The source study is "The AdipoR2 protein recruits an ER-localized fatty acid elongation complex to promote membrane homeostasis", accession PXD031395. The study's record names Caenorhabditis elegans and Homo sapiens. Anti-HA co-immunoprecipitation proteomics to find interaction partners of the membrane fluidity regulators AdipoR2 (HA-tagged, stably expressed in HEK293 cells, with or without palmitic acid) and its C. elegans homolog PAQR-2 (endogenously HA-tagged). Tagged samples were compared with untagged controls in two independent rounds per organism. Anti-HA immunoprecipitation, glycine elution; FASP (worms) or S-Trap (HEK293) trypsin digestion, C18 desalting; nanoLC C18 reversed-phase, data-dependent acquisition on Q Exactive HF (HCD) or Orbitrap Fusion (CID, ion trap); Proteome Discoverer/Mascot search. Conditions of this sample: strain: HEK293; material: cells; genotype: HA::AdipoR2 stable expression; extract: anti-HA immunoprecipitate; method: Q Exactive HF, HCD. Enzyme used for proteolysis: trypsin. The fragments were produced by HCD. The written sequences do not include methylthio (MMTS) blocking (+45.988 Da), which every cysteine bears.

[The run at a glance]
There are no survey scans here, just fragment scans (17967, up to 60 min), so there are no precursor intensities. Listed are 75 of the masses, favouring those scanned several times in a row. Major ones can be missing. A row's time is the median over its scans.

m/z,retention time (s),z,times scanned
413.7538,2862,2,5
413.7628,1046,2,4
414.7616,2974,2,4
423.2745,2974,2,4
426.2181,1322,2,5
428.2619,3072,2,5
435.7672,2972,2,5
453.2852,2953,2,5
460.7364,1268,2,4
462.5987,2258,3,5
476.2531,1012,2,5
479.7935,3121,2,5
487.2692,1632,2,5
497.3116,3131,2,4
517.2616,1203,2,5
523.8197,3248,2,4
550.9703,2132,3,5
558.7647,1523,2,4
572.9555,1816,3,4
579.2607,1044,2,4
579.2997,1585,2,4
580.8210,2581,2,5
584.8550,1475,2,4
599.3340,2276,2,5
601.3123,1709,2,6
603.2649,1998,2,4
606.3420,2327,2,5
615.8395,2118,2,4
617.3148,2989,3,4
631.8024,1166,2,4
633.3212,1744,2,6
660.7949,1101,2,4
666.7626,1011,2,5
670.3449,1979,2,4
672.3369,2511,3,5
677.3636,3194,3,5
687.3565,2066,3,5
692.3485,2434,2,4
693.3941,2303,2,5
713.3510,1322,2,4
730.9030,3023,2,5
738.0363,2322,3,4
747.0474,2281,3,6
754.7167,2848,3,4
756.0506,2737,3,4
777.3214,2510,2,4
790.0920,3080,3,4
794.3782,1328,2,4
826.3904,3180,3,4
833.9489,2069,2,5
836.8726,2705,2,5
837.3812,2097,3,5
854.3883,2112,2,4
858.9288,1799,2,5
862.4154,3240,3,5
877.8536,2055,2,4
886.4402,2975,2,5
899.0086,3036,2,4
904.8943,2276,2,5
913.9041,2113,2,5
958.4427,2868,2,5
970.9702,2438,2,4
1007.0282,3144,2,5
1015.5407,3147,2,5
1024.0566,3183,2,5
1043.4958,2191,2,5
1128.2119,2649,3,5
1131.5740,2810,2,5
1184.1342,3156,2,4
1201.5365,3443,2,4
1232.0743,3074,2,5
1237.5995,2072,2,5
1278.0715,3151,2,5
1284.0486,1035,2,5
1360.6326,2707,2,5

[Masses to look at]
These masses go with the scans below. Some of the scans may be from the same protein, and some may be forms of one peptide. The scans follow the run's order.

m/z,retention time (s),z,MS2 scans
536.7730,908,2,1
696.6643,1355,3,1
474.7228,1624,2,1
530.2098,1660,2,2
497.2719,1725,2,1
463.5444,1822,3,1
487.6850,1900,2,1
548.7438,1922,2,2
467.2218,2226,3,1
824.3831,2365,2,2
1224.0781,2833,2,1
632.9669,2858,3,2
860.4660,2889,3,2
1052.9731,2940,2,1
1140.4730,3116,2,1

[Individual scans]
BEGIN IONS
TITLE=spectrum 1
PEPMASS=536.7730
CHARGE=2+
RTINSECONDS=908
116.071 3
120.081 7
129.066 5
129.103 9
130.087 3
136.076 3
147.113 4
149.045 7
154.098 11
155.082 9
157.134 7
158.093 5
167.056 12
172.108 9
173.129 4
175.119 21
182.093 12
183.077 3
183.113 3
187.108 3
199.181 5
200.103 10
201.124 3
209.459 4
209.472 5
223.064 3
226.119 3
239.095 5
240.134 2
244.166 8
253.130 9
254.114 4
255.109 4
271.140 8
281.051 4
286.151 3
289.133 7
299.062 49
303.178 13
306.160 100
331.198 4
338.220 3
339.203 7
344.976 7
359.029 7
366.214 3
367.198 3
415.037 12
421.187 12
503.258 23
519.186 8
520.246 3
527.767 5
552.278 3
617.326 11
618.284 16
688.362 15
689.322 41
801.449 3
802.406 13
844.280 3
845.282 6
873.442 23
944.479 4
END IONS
Ion assignments:
  175.119 y1+ +R
  303.178 y2+ +Q
  503.258 y4+ +AE
  618.284 y5+ +D
  689.322 y6+ +A
  802.406 y7+ +I
  873.442 y8+ +A
  944.479 y9+ +A
  200.103 b2+ +QA
  271.140 b3+ +A
  158.093 y1-NH3+
  286.151 y2-NH3+
  182.093 b2-H2O+
  183.077 b2-NH3+
  253.130 b3-H2O+
  254.114 b3-NH3+
  366.214 b4-H2O+
  367.198 b4-NH3+
  552.278 b6-H2O+
  172.108 a2+
  527.767 parent-H2O++
Likeliest peptide: QAAIADAEQR (firm, 99%)
From: Keratin, type II cytoskeletal 6A (KRT6A, P02538) (or a close relative), a common contaminant

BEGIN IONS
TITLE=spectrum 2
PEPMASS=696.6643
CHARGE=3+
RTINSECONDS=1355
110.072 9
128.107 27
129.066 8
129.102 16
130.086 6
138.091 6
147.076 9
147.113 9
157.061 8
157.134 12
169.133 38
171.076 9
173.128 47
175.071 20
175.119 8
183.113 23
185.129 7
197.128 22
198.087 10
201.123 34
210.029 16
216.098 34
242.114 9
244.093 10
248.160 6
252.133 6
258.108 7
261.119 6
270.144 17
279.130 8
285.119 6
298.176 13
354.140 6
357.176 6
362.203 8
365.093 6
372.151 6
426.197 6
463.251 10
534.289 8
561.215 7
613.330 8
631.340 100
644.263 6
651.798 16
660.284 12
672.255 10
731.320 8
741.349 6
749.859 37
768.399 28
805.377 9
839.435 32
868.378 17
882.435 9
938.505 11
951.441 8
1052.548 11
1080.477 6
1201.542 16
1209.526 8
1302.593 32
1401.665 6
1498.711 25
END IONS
Ion assignments:
  147.113 y1+ +K
  248.160 y2+ +T
  362.203 y3+ +N
  463.251 y4+ +T
  534.289 y5+ +A
  631.340 y6+ +P
  768.399 y7+ +H
  839.435 y8+ +A
  938.505 y9+ +V
  1052.548 y10+ +N
  1201.542 y11+ +C
  1302.593 y12+ +T
  651.798 y12++
  1401.665 y13+ +V
  1498.711 y14+ +P
  749.859 y14++
  201.123 b2+ +VT
  129.102 y1-H2O+
  130.086 y1-NH3+
  613.330 y6-H2O+
  741.349 y14-NH3++
  805.377 y15-NH3++
  183.113 b2-H2O+
  270.144 b3-H2O+
  357.176 b4-H2O+
  173.128 a2+
  147.076 internal SS-CO
  157.061 internal SS-H2O
  169.133 internal PV-CO
  175.071 internal SS
  197.128 internal PV
  198.087 internal SQ-H2O
  216.098 internal SQ
  298.176 internal PVT
  365.093 internal TCN
  561.215 internal PVTCN
  660.284 internal PVTCNV
  110.072 imm H
Likeliest peptide: VTSSSQPVTCNVAHPATNTK (firm, 99%)

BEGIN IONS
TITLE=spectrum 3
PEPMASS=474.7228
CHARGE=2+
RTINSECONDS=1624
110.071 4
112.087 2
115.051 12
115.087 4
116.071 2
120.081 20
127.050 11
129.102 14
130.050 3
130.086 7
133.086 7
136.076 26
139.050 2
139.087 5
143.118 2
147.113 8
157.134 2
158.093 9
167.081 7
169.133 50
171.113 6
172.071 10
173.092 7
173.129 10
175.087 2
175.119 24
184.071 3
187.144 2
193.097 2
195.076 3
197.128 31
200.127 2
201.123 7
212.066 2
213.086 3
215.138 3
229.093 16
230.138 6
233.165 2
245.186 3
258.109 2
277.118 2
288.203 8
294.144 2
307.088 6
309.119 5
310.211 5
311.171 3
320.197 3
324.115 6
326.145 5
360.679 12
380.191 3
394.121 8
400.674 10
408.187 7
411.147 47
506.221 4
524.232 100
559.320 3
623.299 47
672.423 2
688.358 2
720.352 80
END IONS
Ion assignments:
  175.119 y1+ +R
  324.115 y2+ +C
  411.147 y3+ +S
  524.232 y4+ +I
  623.299 y5+ +V
  720.352 y6+ +P
  360.679 y6++
  115.051 b2+ +GG
  229.093 b3+ +N
  326.145 b4+ +P
  158.093 y1-NH3+
  307.088 y2-NH3+
  394.121 y3-NH3+
  506.221 y4-H2O+
  212.066 b3-NH3+
  309.119 b4-NH3+
  408.187 b5-NH3+
  169.133 internal PV-CO
  172.071 internal GN
  173.129 internal IS-CO
  197.128 internal PV
  201.123 internal IS
  310.211 internal PVI
  311.171 internal NPV
  112.087 imm R-NH3
Likeliest peptide: GGNPVISCR (firm, 99%)
From: SH2 domain-containing protein 3A (SH2D3A, Q9BRG2)

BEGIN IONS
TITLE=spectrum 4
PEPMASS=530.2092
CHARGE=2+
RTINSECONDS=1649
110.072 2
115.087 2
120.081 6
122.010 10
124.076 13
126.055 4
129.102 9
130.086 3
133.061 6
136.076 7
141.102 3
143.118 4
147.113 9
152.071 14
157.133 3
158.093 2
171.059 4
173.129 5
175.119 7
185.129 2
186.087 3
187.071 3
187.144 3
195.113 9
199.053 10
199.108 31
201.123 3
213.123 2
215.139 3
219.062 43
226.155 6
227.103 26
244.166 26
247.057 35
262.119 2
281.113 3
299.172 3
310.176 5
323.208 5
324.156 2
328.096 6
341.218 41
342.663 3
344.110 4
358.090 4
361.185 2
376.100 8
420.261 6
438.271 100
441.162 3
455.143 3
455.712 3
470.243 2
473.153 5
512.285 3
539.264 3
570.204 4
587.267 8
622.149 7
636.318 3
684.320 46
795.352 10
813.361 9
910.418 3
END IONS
Ion assignments:
  147.113 y1+ +K
  244.166 y2+ +P
  341.218 y3+ +P
  438.271 y4+ +P
  587.267 y5+ +C
  684.320 y6+ +P
  342.663 y6++
  813.361 y7+ +E
  910.418 y8+ +P
  455.712 y8++
  247.057 b2+ +CP
  376.100 b3+ +E
  473.153 b4+ +P
  622.149 b5+ +C
  129.102 y1-H2O+
  130.086 y1-NH3+
  226.155 y2-H2O+
  323.208 y3-H2O+
  420.261 y4-H2O+
  795.352 y7-H2O+
  358.090 b3-H2O+
  455.143 b4-H2O+
  122.010 a1+
  219.062 a2+
  195.113 internal PP
  199.108 internal PE-CO
  227.103 internal PE
  324.156 internal PEP
  344.110 internal PCP
  441.162 internal PCPP
  570.204 internal PEPCP
Likeliest peptide: CPEPCPPPK (firm, 99%)
From: Small proline-rich protein 2G (SPRR2G, Q9BYE4) (or a close relative)

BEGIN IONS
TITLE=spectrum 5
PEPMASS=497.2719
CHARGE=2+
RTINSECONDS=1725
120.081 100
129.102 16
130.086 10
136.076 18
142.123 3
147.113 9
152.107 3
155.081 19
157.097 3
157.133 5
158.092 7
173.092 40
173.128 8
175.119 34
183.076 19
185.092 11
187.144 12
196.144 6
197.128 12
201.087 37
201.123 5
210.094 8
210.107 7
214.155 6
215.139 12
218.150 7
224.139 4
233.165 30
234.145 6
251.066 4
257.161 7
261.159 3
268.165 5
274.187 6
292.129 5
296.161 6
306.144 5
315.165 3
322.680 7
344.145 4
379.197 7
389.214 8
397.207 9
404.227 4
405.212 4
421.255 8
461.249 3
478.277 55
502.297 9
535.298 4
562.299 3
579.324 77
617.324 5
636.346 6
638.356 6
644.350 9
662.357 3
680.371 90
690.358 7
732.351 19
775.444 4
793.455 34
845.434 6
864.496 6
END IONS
Ion assignments:
  175.119 y1+ +R
  274.187 y2+ +V
  421.255 y3+ +F
  478.277 y4+ +G
  579.324 y5+ +T
  680.371 y6+ +T
  793.455 y7+ +L
  864.496 y8+ +A
  201.087 b2+ +EA
  158.092 y1-NH3+
  257.161 y2-NH3+
  404.227 y3-NH3+
  461.249 y4-NH3+
  562.299 y5-NH3+
  662.357 y6-H2O+
  775.444 y7-H2O+
  183.076 b2-H2O+
  296.161 b3-H2O+
  397.207 b4-H2O+
  173.092 a2+
  187.144 internal LT-CO
  197.128 internal LT-H2O
  215.139 internal LT
  306.144 internal TGF
  405.212 internal TGFV
  120.081 imm F
Likeliest peptide: EALTTGFVR (firm, 99%)
From: SH2 domain-containing protein 3A (SH2D3A, Q9BRG2)

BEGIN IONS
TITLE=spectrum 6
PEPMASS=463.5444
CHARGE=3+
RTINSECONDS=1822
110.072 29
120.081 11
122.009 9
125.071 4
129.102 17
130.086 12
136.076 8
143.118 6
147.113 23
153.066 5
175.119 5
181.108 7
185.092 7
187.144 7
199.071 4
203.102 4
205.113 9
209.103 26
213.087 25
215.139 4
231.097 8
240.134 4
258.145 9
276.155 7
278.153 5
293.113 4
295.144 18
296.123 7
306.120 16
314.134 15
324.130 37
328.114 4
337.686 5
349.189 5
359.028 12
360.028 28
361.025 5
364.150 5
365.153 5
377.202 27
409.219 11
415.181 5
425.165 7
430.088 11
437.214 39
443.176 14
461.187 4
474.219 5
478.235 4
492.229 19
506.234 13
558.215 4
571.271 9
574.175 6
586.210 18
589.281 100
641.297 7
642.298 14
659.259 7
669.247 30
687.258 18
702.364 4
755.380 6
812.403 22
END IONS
Ion assignments:
  147.113 y1+ +K
  276.155 y2+ +E
  377.202 y3+ +T
  492.229 y4+ +D
  589.281 y5+ +P
  295.144 y5++
  702.364 y6+ +L
  209.103 b2+ +HA
  324.130 b3+ +D
  437.214 b4+ +I
  586.210 b5+ +C
  687.258 b6+ +T
  129.102 y1-H2O+
  130.086 y1-NH3+
  258.145 y2-H2O+
  474.219 y4-H2O+
  571.271 y5-H2O+
  306.120 b3-H2O+
  669.247 b6-H2O+
  181.108 a2+
  409.219 a4+
  558.215 a5+
  659.259 a6+
  185.092 internal PD-CO
  187.144 internal TL-CO
  203.102 internal TE-CO
  213.087 internal PD
  215.139 internal TL
  231.097 internal TE
  296.123 internal PDT-H2O
  314.134 internal PDT
  443.176 internal PDTE
  461.187 internal CTLP
  110.072 imm H
Likeliest peptide: HADICTLPDTEK (firm, 99%)
From: Albumin (ALB, P02769, Bos taurus), a common contaminant

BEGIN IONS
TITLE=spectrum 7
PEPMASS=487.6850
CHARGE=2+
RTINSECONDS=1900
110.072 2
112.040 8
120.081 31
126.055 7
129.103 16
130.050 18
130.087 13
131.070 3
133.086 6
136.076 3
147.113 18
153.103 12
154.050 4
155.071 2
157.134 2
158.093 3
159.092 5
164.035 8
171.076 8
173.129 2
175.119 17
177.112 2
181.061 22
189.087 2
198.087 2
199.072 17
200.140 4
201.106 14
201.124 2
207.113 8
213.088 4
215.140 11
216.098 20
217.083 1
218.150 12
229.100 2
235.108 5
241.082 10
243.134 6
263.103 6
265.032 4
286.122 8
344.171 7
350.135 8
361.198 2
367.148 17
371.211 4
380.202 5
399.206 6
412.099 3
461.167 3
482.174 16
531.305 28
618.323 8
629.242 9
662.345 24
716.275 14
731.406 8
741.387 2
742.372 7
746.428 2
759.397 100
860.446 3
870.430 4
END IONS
Ion assignments:
  147.113 y1+ +K
  218.150 y2+ +A
  367.148 y3+ +C
  482.174 y4+ +D
  629.242 y5+ +F
  716.275 y6+ +S
  130.050 b1+ +[Acetyl]-S
  129.103 y1-H2O+
  130.087 y1-NH3+
  200.140 y2-H2O+
  201.124 y2-NH3+
  241.082 b2-H2O+
  350.135 internal SFD
  412.099 internal FDC
  120.081 imm F
Likeliest peptide: [Acetyl]-SESFDCAK (firm, 99%)
From: Four and a half LIM domains protein 3 (FHL3, Q13643)

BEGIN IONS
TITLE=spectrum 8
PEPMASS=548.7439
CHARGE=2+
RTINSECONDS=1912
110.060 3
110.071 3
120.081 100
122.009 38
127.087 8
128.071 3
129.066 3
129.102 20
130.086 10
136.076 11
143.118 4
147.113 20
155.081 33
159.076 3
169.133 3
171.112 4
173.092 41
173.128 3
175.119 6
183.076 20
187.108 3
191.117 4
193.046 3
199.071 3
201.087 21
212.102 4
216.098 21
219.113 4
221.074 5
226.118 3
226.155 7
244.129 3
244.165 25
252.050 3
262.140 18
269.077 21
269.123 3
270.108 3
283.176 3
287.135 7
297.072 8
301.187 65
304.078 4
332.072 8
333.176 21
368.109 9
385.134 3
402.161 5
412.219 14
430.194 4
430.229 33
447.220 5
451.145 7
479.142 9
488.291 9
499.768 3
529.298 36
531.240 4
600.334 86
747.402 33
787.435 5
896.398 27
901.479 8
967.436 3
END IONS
Ion assignments:
  147.113 y1+ +K
  244.165 y2+ +P
  301.187 y3+ +G
  430.229 y4+ +E
  529.298 y5+ +V
  600.334 y6+ +A
  747.402 y7+ +F
  896.398 y8+ +C
  967.436 y9+ +A
  201.087 b2+ +EA
  129.102 y1-H2O+
  130.086 y1-NH3+
  226.155 y2-H2O+
  283.176 y3-H2O+
  412.219 y4-H2O+
  183.076 b2-H2O+
  332.072 b3-H2O+
  479.142 b4-H2O+
  173.092 a2+
  127.087 internal GP-CO
  143.118 internal AV-CO
  155.081 internal GP
  171.112 internal AV
  191.117 internal FA-CO
  219.113 internal FA
  269.077 internal CF-CO
  297.072 internal CF
  368.109 internal ACF
  447.220 internal FAVE
  120.081 imm F
Likeliest peptide: EACFAVEGPK (firm, 99%)
From: Albumin (ALB, P02769, Bos taurus), a common contaminant

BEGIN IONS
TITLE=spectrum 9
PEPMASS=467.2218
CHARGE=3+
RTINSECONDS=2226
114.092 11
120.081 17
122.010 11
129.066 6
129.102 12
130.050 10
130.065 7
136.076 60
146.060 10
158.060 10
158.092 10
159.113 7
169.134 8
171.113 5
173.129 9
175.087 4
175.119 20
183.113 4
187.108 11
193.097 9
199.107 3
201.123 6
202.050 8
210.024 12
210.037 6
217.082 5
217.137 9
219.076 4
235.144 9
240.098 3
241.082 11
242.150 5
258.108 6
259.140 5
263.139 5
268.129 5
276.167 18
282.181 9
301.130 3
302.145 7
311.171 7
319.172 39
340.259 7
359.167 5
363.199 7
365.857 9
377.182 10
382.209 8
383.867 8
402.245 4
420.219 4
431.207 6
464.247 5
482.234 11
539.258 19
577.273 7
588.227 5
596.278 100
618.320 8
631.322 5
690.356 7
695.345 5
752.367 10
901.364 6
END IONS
Ion assignments:
  175.119 y1+ +R
  319.172 y3+ +GS
  482.234 y4+ +Y
  539.258 y5+ +G
  596.278 y6+ +G
  695.345 y7+ +V
  752.367 y8+ +G
  901.364 y9+ +C
  187.108 b2+ +VS
  158.092 y1-NH3+
  302.145 y3-NH3+
  282.181 b3-H2O+
  159.113 a2+
  129.066 internal AG
  173.129 internal SL-CO
  183.113 internal SL-H2O
  201.123 internal SL
  242.150 internal LAG
  377.182 internal VGGY
  136.076 imm Y
Likeliest peptide: VSLAGACGVGGYGSR (firm, 99%)
From: Keratin, type II cytoskeletal 5 (KRT5, P13647) (or a close relative), a common contaminant

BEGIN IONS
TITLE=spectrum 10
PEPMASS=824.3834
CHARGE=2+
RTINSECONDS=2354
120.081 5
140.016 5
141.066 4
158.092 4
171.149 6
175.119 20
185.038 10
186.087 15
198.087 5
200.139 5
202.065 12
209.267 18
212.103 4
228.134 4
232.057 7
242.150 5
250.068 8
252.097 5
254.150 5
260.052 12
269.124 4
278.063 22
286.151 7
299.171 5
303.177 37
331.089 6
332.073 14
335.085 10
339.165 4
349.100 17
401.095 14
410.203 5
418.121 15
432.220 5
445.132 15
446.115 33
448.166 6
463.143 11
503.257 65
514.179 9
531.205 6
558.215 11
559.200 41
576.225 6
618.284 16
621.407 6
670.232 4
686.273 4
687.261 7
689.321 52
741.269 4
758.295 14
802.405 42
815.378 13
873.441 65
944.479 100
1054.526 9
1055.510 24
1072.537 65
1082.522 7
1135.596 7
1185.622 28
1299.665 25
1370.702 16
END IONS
Compared with scan 1, the neutral mass is about 575.22 Da heavier. Shared peaks include scan 1's y1+, y2+, y4+, y5+, y6+, y7+, y8+ and y9+.
Ion assignments:
  175.119 y1+ +R
  303.177 y2+ +Q
  432.220 y3+ +E
  503.257 y4+ +A
  618.284 y5+ +D
  689.321 y6+ +A
  802.405 y7+ +I
  873.441 y8+ +A
  944.479 y9+ +A
  1072.537 y10+ +Q
  1185.622 y11+ +L
  1299.665 y12+ +N
  1370.702 y13+ +A
  278.063 b2+ +QC
  349.100 b3+ +A
  463.143 b4+ +N
  576.225 b5+ +L
  158.092 y1-NH3+
  286.151 y2-NH3+
  1054.526 y10-H2O+
  1055.510 y10-NH3+
  260.052 b2-H2O+
  331.089 b3-H2O+
  332.073 b3-NH3+
  445.132 b4-H2O+
  446.115 b4-NH3+
  558.215 b5-H2O+
  559.200 b5-NH3+
  686.273 b6-H2O+
  687.261 b6-NH3+
  758.295 b7-NH3+
  250.068 a2+
  815.378 parent-H2O++
  186.087 internal AN
  200.139 internal NL-CO
  228.134 internal NL
  242.150 internal LQ
  299.171 internal ANL
  335.085 internal CAN
  448.166 internal CANL
Likeliest peptide: QCANLQAAIADAEQR (firm, 99%)
From: Keratin, type II cytoskeletal 6A (KRT6A, P02538) (or a close relative), a common contaminant

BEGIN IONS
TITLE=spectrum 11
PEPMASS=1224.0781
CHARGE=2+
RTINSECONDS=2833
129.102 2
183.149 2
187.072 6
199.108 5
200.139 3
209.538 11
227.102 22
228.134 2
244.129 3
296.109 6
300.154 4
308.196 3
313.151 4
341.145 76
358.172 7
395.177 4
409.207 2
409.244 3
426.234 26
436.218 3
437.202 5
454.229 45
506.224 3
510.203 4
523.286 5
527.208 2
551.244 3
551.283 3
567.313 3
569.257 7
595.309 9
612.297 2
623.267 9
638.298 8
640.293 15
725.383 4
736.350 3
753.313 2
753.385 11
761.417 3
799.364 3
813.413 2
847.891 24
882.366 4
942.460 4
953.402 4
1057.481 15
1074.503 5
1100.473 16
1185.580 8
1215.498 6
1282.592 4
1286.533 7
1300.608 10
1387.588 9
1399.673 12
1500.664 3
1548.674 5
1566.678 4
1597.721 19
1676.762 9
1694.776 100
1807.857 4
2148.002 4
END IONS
Ion assignments:
  296.109 y2+ +CK
  395.177 y3+ +V
  510.203 y4+ +D
  638.298 y5+ +K
  882.366 y7+ +ED
  953.402 y8+ +A
  1100.473 y9+ +F
  1215.498 y10+ +D
  1286.533 y11+ +A
  1387.588 y12+ +T
  1500.664 y13+ +L
  1597.721 y14+ +P
  799.364 y14++
  1694.776 y15+ +P
  847.891 y15++
  1807.857 y16+ +L
  2148.002 y19+ +PEN
  1074.503 y19++
  187.072 b2+ +DA
  300.154 b3+ +I
  640.293 b6+ +PEN
  129.102 y1-H2O+
  1676.762 y15-H2O+
  623.267 b6-NH3+
  736.350 b7-NH3+
  612.297 a6+
  199.108 internal PE-CO
  200.139 internal NL-CO
  227.102 internal PE
  228.134 internal NL
  244.129 internal DK
  308.196 internal LPP
  341.145 internal PEN
  409.244 internal PPLT
  454.229 internal IPEN
  551.283 internal PENLP
  595.309 internal PPLTAD
Likeliest peptide: DAIPENLPPLTADFAEDKDVCK (firm, 99%)
From: Albumin (ALB, P02769, Bos taurus), a common contaminant

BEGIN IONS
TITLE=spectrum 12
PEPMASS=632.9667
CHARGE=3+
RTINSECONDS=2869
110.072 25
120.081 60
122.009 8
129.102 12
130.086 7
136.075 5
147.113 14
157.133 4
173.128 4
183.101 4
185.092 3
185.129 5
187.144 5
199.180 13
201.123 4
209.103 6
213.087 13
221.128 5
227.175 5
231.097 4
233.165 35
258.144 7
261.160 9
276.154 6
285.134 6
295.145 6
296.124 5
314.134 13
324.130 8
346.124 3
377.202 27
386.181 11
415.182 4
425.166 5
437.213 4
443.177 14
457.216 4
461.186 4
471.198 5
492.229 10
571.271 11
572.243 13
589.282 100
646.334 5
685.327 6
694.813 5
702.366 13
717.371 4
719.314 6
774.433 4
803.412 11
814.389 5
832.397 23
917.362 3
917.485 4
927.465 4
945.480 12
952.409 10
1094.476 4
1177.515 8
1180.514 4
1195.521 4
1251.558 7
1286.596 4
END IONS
Relative to scan 6, this peptide measures about 508.27 Da heavier. Shared peaks include scan 6's y1+, y2+, y3+, y4+, y5+, y5++ and y6+. Moved by the same mass: scan 6's b2+ to 717.371 (b6+ here), b3+ to 832.397 (b7+ here), b4+ to 945.480 (b8+ here), b5+ to 1094.476 (b9+ here), b6+ to 1195.521 (b10+ here).
Ion assignments:
  147.113 y1+ +K
  276.154 y2+ +E
  377.202 y3+ +T
  492.229 y4+ +D
  589.282 y5+ +P
  295.145 y5++
  702.366 y6+ +L
  803.412 y7+ +T
  952.409 y8+ +C
  1180.514 y10+ +DI
  1251.558 y11+ +A
  694.813 y12++ +H
  261.160 b2+ +LF
  646.334 b5+ +TFH
  717.371 b6+ +A
  832.397 b7+ +D
  945.480 b8+ +I
  1094.476 b9+ +C
  1195.521 b10+ +T
  129.102 y1-H2O+
  130.086 y1-NH3+
  258.144 y2-H2O+
  571.271 y5-H2O+
  814.389 b7-H2O+
  927.465 b8-H2O+
  1177.515 b10-H2O+
  233.165 a2+
  917.485 a8+
  185.092 internal PD-CO
  209.103 internal HA
  213.087 internal PD
  231.097 internal TE
  285.134 internal FH
  296.124 internal PDT-H2O
  314.134 internal PDT
  324.130 internal HAD
  346.124 internal DTE
  386.181 internal TFH
  437.213 internal HADI
  443.177 internal PDTE
  457.216 internal TFHA
  461.186 internal CTLP
  471.198 internal FHAD
  110.072 imm H
  120.081 imm F
Likeliest peptide: LFTFHADICTLPDTEK (firm, 99%)
From: Albumin (ALB, P02769, Bos taurus), a common contaminant

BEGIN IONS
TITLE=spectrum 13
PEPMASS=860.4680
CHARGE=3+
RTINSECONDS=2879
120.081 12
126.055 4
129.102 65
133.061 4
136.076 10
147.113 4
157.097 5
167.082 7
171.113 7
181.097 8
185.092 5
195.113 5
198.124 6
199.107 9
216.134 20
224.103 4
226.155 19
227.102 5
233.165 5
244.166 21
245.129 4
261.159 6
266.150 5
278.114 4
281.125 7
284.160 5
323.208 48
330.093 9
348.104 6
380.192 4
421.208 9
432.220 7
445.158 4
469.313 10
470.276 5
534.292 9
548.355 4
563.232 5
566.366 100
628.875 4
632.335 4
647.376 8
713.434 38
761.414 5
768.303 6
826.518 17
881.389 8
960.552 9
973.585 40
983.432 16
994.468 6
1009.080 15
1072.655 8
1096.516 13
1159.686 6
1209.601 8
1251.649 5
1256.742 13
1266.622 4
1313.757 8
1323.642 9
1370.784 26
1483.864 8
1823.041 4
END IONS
Ion assignments:
  147.113 y1+ +K
  244.166 y2+ +P
  469.313 y4+ +PK
  566.366 y5+ +P
  713.434 y6+ +F
  826.518 y7+ +I
  973.585 y8+ +F
  1072.655 y9+ +V
  1159.686 y10+ +S
  1256.742 y11+ +P
  628.875 y11++
  1313.757 y12+ +G
  1370.784 y13+ +G
  1483.864 y14+ +L
  1823.041 y17+ +PEL
  960.552 y18++ +P
  1009.080 y19++ +P
  216.134 b2+ +SK
  157.097 b3++ +P
  563.232 b5+ +TC
  983.432 b9+
  1096.516 b10+ +L
  1209.601 b11+ +L
  1266.622 b12+ +G
  1323.642 b13+ +G
  129.102 y1-H2O+
  226.155 y2-H2O+
  198.124 b2-H2O+
  199.107 b2-NH3+
  167.082 internal PS-H2O
  171.113 internal LG
  185.092 internal PS
  195.113 internal PP
  227.102 internal PE
  233.165 internal FI-CO
  245.129 internal FP
  261.159 internal FI
  266.150 internal PSV-H2O
  284.160 internal PSV
  323.208 internal PPK
  330.093 internal PTC-H2O
  348.104 internal PTC
  421.208 internal PPPE
  445.158 internal PTCP
  470.276 internal FPPK
  534.292 internal PPPEL
  647.376 internal PPPELL
  120.081 imm F
Likeliest peptide: SKPTCPPPELLGGPSVFIFPPKPK (firm, 99%)

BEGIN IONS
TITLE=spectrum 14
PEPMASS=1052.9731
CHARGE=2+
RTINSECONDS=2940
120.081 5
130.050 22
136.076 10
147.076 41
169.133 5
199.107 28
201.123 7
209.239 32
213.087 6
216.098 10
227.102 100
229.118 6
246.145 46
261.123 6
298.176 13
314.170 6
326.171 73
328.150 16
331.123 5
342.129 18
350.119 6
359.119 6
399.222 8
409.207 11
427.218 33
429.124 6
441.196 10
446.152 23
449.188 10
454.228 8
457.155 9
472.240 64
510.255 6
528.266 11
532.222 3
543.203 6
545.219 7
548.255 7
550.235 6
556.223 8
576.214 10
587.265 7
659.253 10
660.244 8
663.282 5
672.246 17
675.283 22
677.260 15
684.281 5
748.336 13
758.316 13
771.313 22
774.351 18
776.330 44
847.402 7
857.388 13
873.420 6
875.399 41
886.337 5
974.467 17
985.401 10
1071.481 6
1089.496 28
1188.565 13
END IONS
Ion assignments:
  147.076 y1+ +Q
  246.145 y2+ +V
  472.240 y4+ +PE
  587.265 y5+ +D
  199.107 b2+ +TP
  328.150 b3+ +E
  427.218 b4+ +V
  528.266 b5+ +T
  677.260 b6+ +C
  776.330 b7+ +V
  875.399 b8+ +V
  974.467 b9+ +V
  1089.496 b10+ +D
  1188.565 b11+ +V
  130.050 y1-NH3+
  229.118 y2-NH3+
  454.228 y4-H2O+
  684.281 y6-H2O+
  409.207 b4-H2O+
  510.255 b5-H2O+
  659.253 b6-H2O+
  758.316 b7-H2O+
  857.388 b8-H2O+
  1071.481 b10-H2O+
  399.222 a4+
  748.336 a7+
  847.402 a8+
  201.123 internal VT
  213.087 internal DP
  216.098 internal SQ
  227.102 internal PE
  314.170 internal VVD
  326.171 internal PEV
  331.123 internal SQD
  342.129 internal DPE
  350.119 internal VTC
  359.119 internal QDD
  441.196 internal DPEV
  446.152 internal SQDD
  449.188 internal VTCV
  457.155 internal DDPE
  576.214 internal PEVTC
  675.283 internal PEVTCV
Likeliest peptide: TPEVTCVVVDVSQDDPEVQ (firm, 99%)

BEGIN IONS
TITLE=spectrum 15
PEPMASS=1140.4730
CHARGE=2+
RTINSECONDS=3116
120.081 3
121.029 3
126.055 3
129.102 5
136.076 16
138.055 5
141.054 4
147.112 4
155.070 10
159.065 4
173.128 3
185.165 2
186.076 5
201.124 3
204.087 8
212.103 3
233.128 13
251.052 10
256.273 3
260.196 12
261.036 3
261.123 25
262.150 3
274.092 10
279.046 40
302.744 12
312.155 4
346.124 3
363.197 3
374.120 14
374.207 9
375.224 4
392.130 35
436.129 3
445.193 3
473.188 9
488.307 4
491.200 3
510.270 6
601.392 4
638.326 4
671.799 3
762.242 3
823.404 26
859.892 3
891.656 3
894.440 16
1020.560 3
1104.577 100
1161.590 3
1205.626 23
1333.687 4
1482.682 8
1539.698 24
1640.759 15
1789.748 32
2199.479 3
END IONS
Ion assignments:
  262.150 y2+ +SR
  363.197 y3+ +T
  510.270 y4+ +F
  638.326 y5+ +Q
  823.404 y7+ +GQ
  894.440 y8+ +A
  1104.577 y10+ +PL
  1205.626 y11+ +T
  1333.687 y12+ +Q
  1482.682 y13+ +C
  1539.698 y14+ +G
  1640.759 y15+ +T
  1789.748 y16+ +C
  279.046 b2+ +EC
  392.130 b3+ +L
  491.200 b4+ +V
  261.036 b2-H2O+
  374.120 b3-H2O+
  473.188 b4-H2O+
  251.052 a2+
  436.129 internal TGCQ
  120.081 imm F
Likeliest peptide: ECLVCTGCQTPLAGQQFTSR (firm, 99%)
From: Four and a half LIM domains protein 3 (FHL3, Q13643)

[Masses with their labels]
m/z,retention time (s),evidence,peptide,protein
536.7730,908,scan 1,QAAIADAEQR,"KRT6A (or a close relative), a contaminant"
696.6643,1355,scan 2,VTSSSQPVTCNVAHPATNTK,-
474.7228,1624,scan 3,GGNPVISCR,SH2D3A
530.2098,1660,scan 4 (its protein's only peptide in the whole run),CPEPCPPPK,SPRR2G (or a close relative) (rests on one peptide)
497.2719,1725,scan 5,EALTTGFVR,SH2D3A
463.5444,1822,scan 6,HADICTLPDTEK,"ALB of Bos taurus, a contaminant"
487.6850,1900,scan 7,[Acetyl]-SESFDCAK,FHL3
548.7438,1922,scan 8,EACFAVEGPK,"ALB of Bos taurus, a contaminant"
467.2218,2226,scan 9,VSLAGACGVGGYGSR,"KRT5 (or a close relative), a contaminant"
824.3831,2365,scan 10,QCANLQAAIADAEQR,"KRT6A (or a close relative), a contaminant"
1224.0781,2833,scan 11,DAIPENLPPLTADFAEDKDVCK,"ALB of Bos taurus, a contaminant"
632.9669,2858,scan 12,LFTFHADICTLPDTEK,"ALB of Bos taurus, a contaminant"
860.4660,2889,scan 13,SKPTCPPPELLGGPSVFIFPPKPK,-
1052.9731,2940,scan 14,TPEVTCVVVDVSQDDPEVQ,-
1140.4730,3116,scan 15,ECLVCTGCQTPLAGQQFTSR,FHL3

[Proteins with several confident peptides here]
- Scans 1 and 10: 2 peptides of Keratin, type II cytoskeletal 6A (KRT6A, P02538), a common contaminant. These scans cover residues 401-415 of its 564 residues. Each could also come from a close relative.
- Scans 3 and 5: 2 peptides of SH2 domain-containing protein 3A (SH2D3A, Q9BRG2). These scans cover residues 44-52 and 533-541 of its 576 residues.
- Scans 6, 8, 11 and 12: 4 peptides of Albumin (ALB, P02769, Bos taurus), a common contaminant. These scans cover residues 319-340, 529-544 and 588-597 of its 607 residues.
- Scans 7 and 15: 2 peptides of Four and a half LIM domains protein 3 (FHL3, Q13643). These scans cover residues 2-9 and 184-203 of its 280 residues.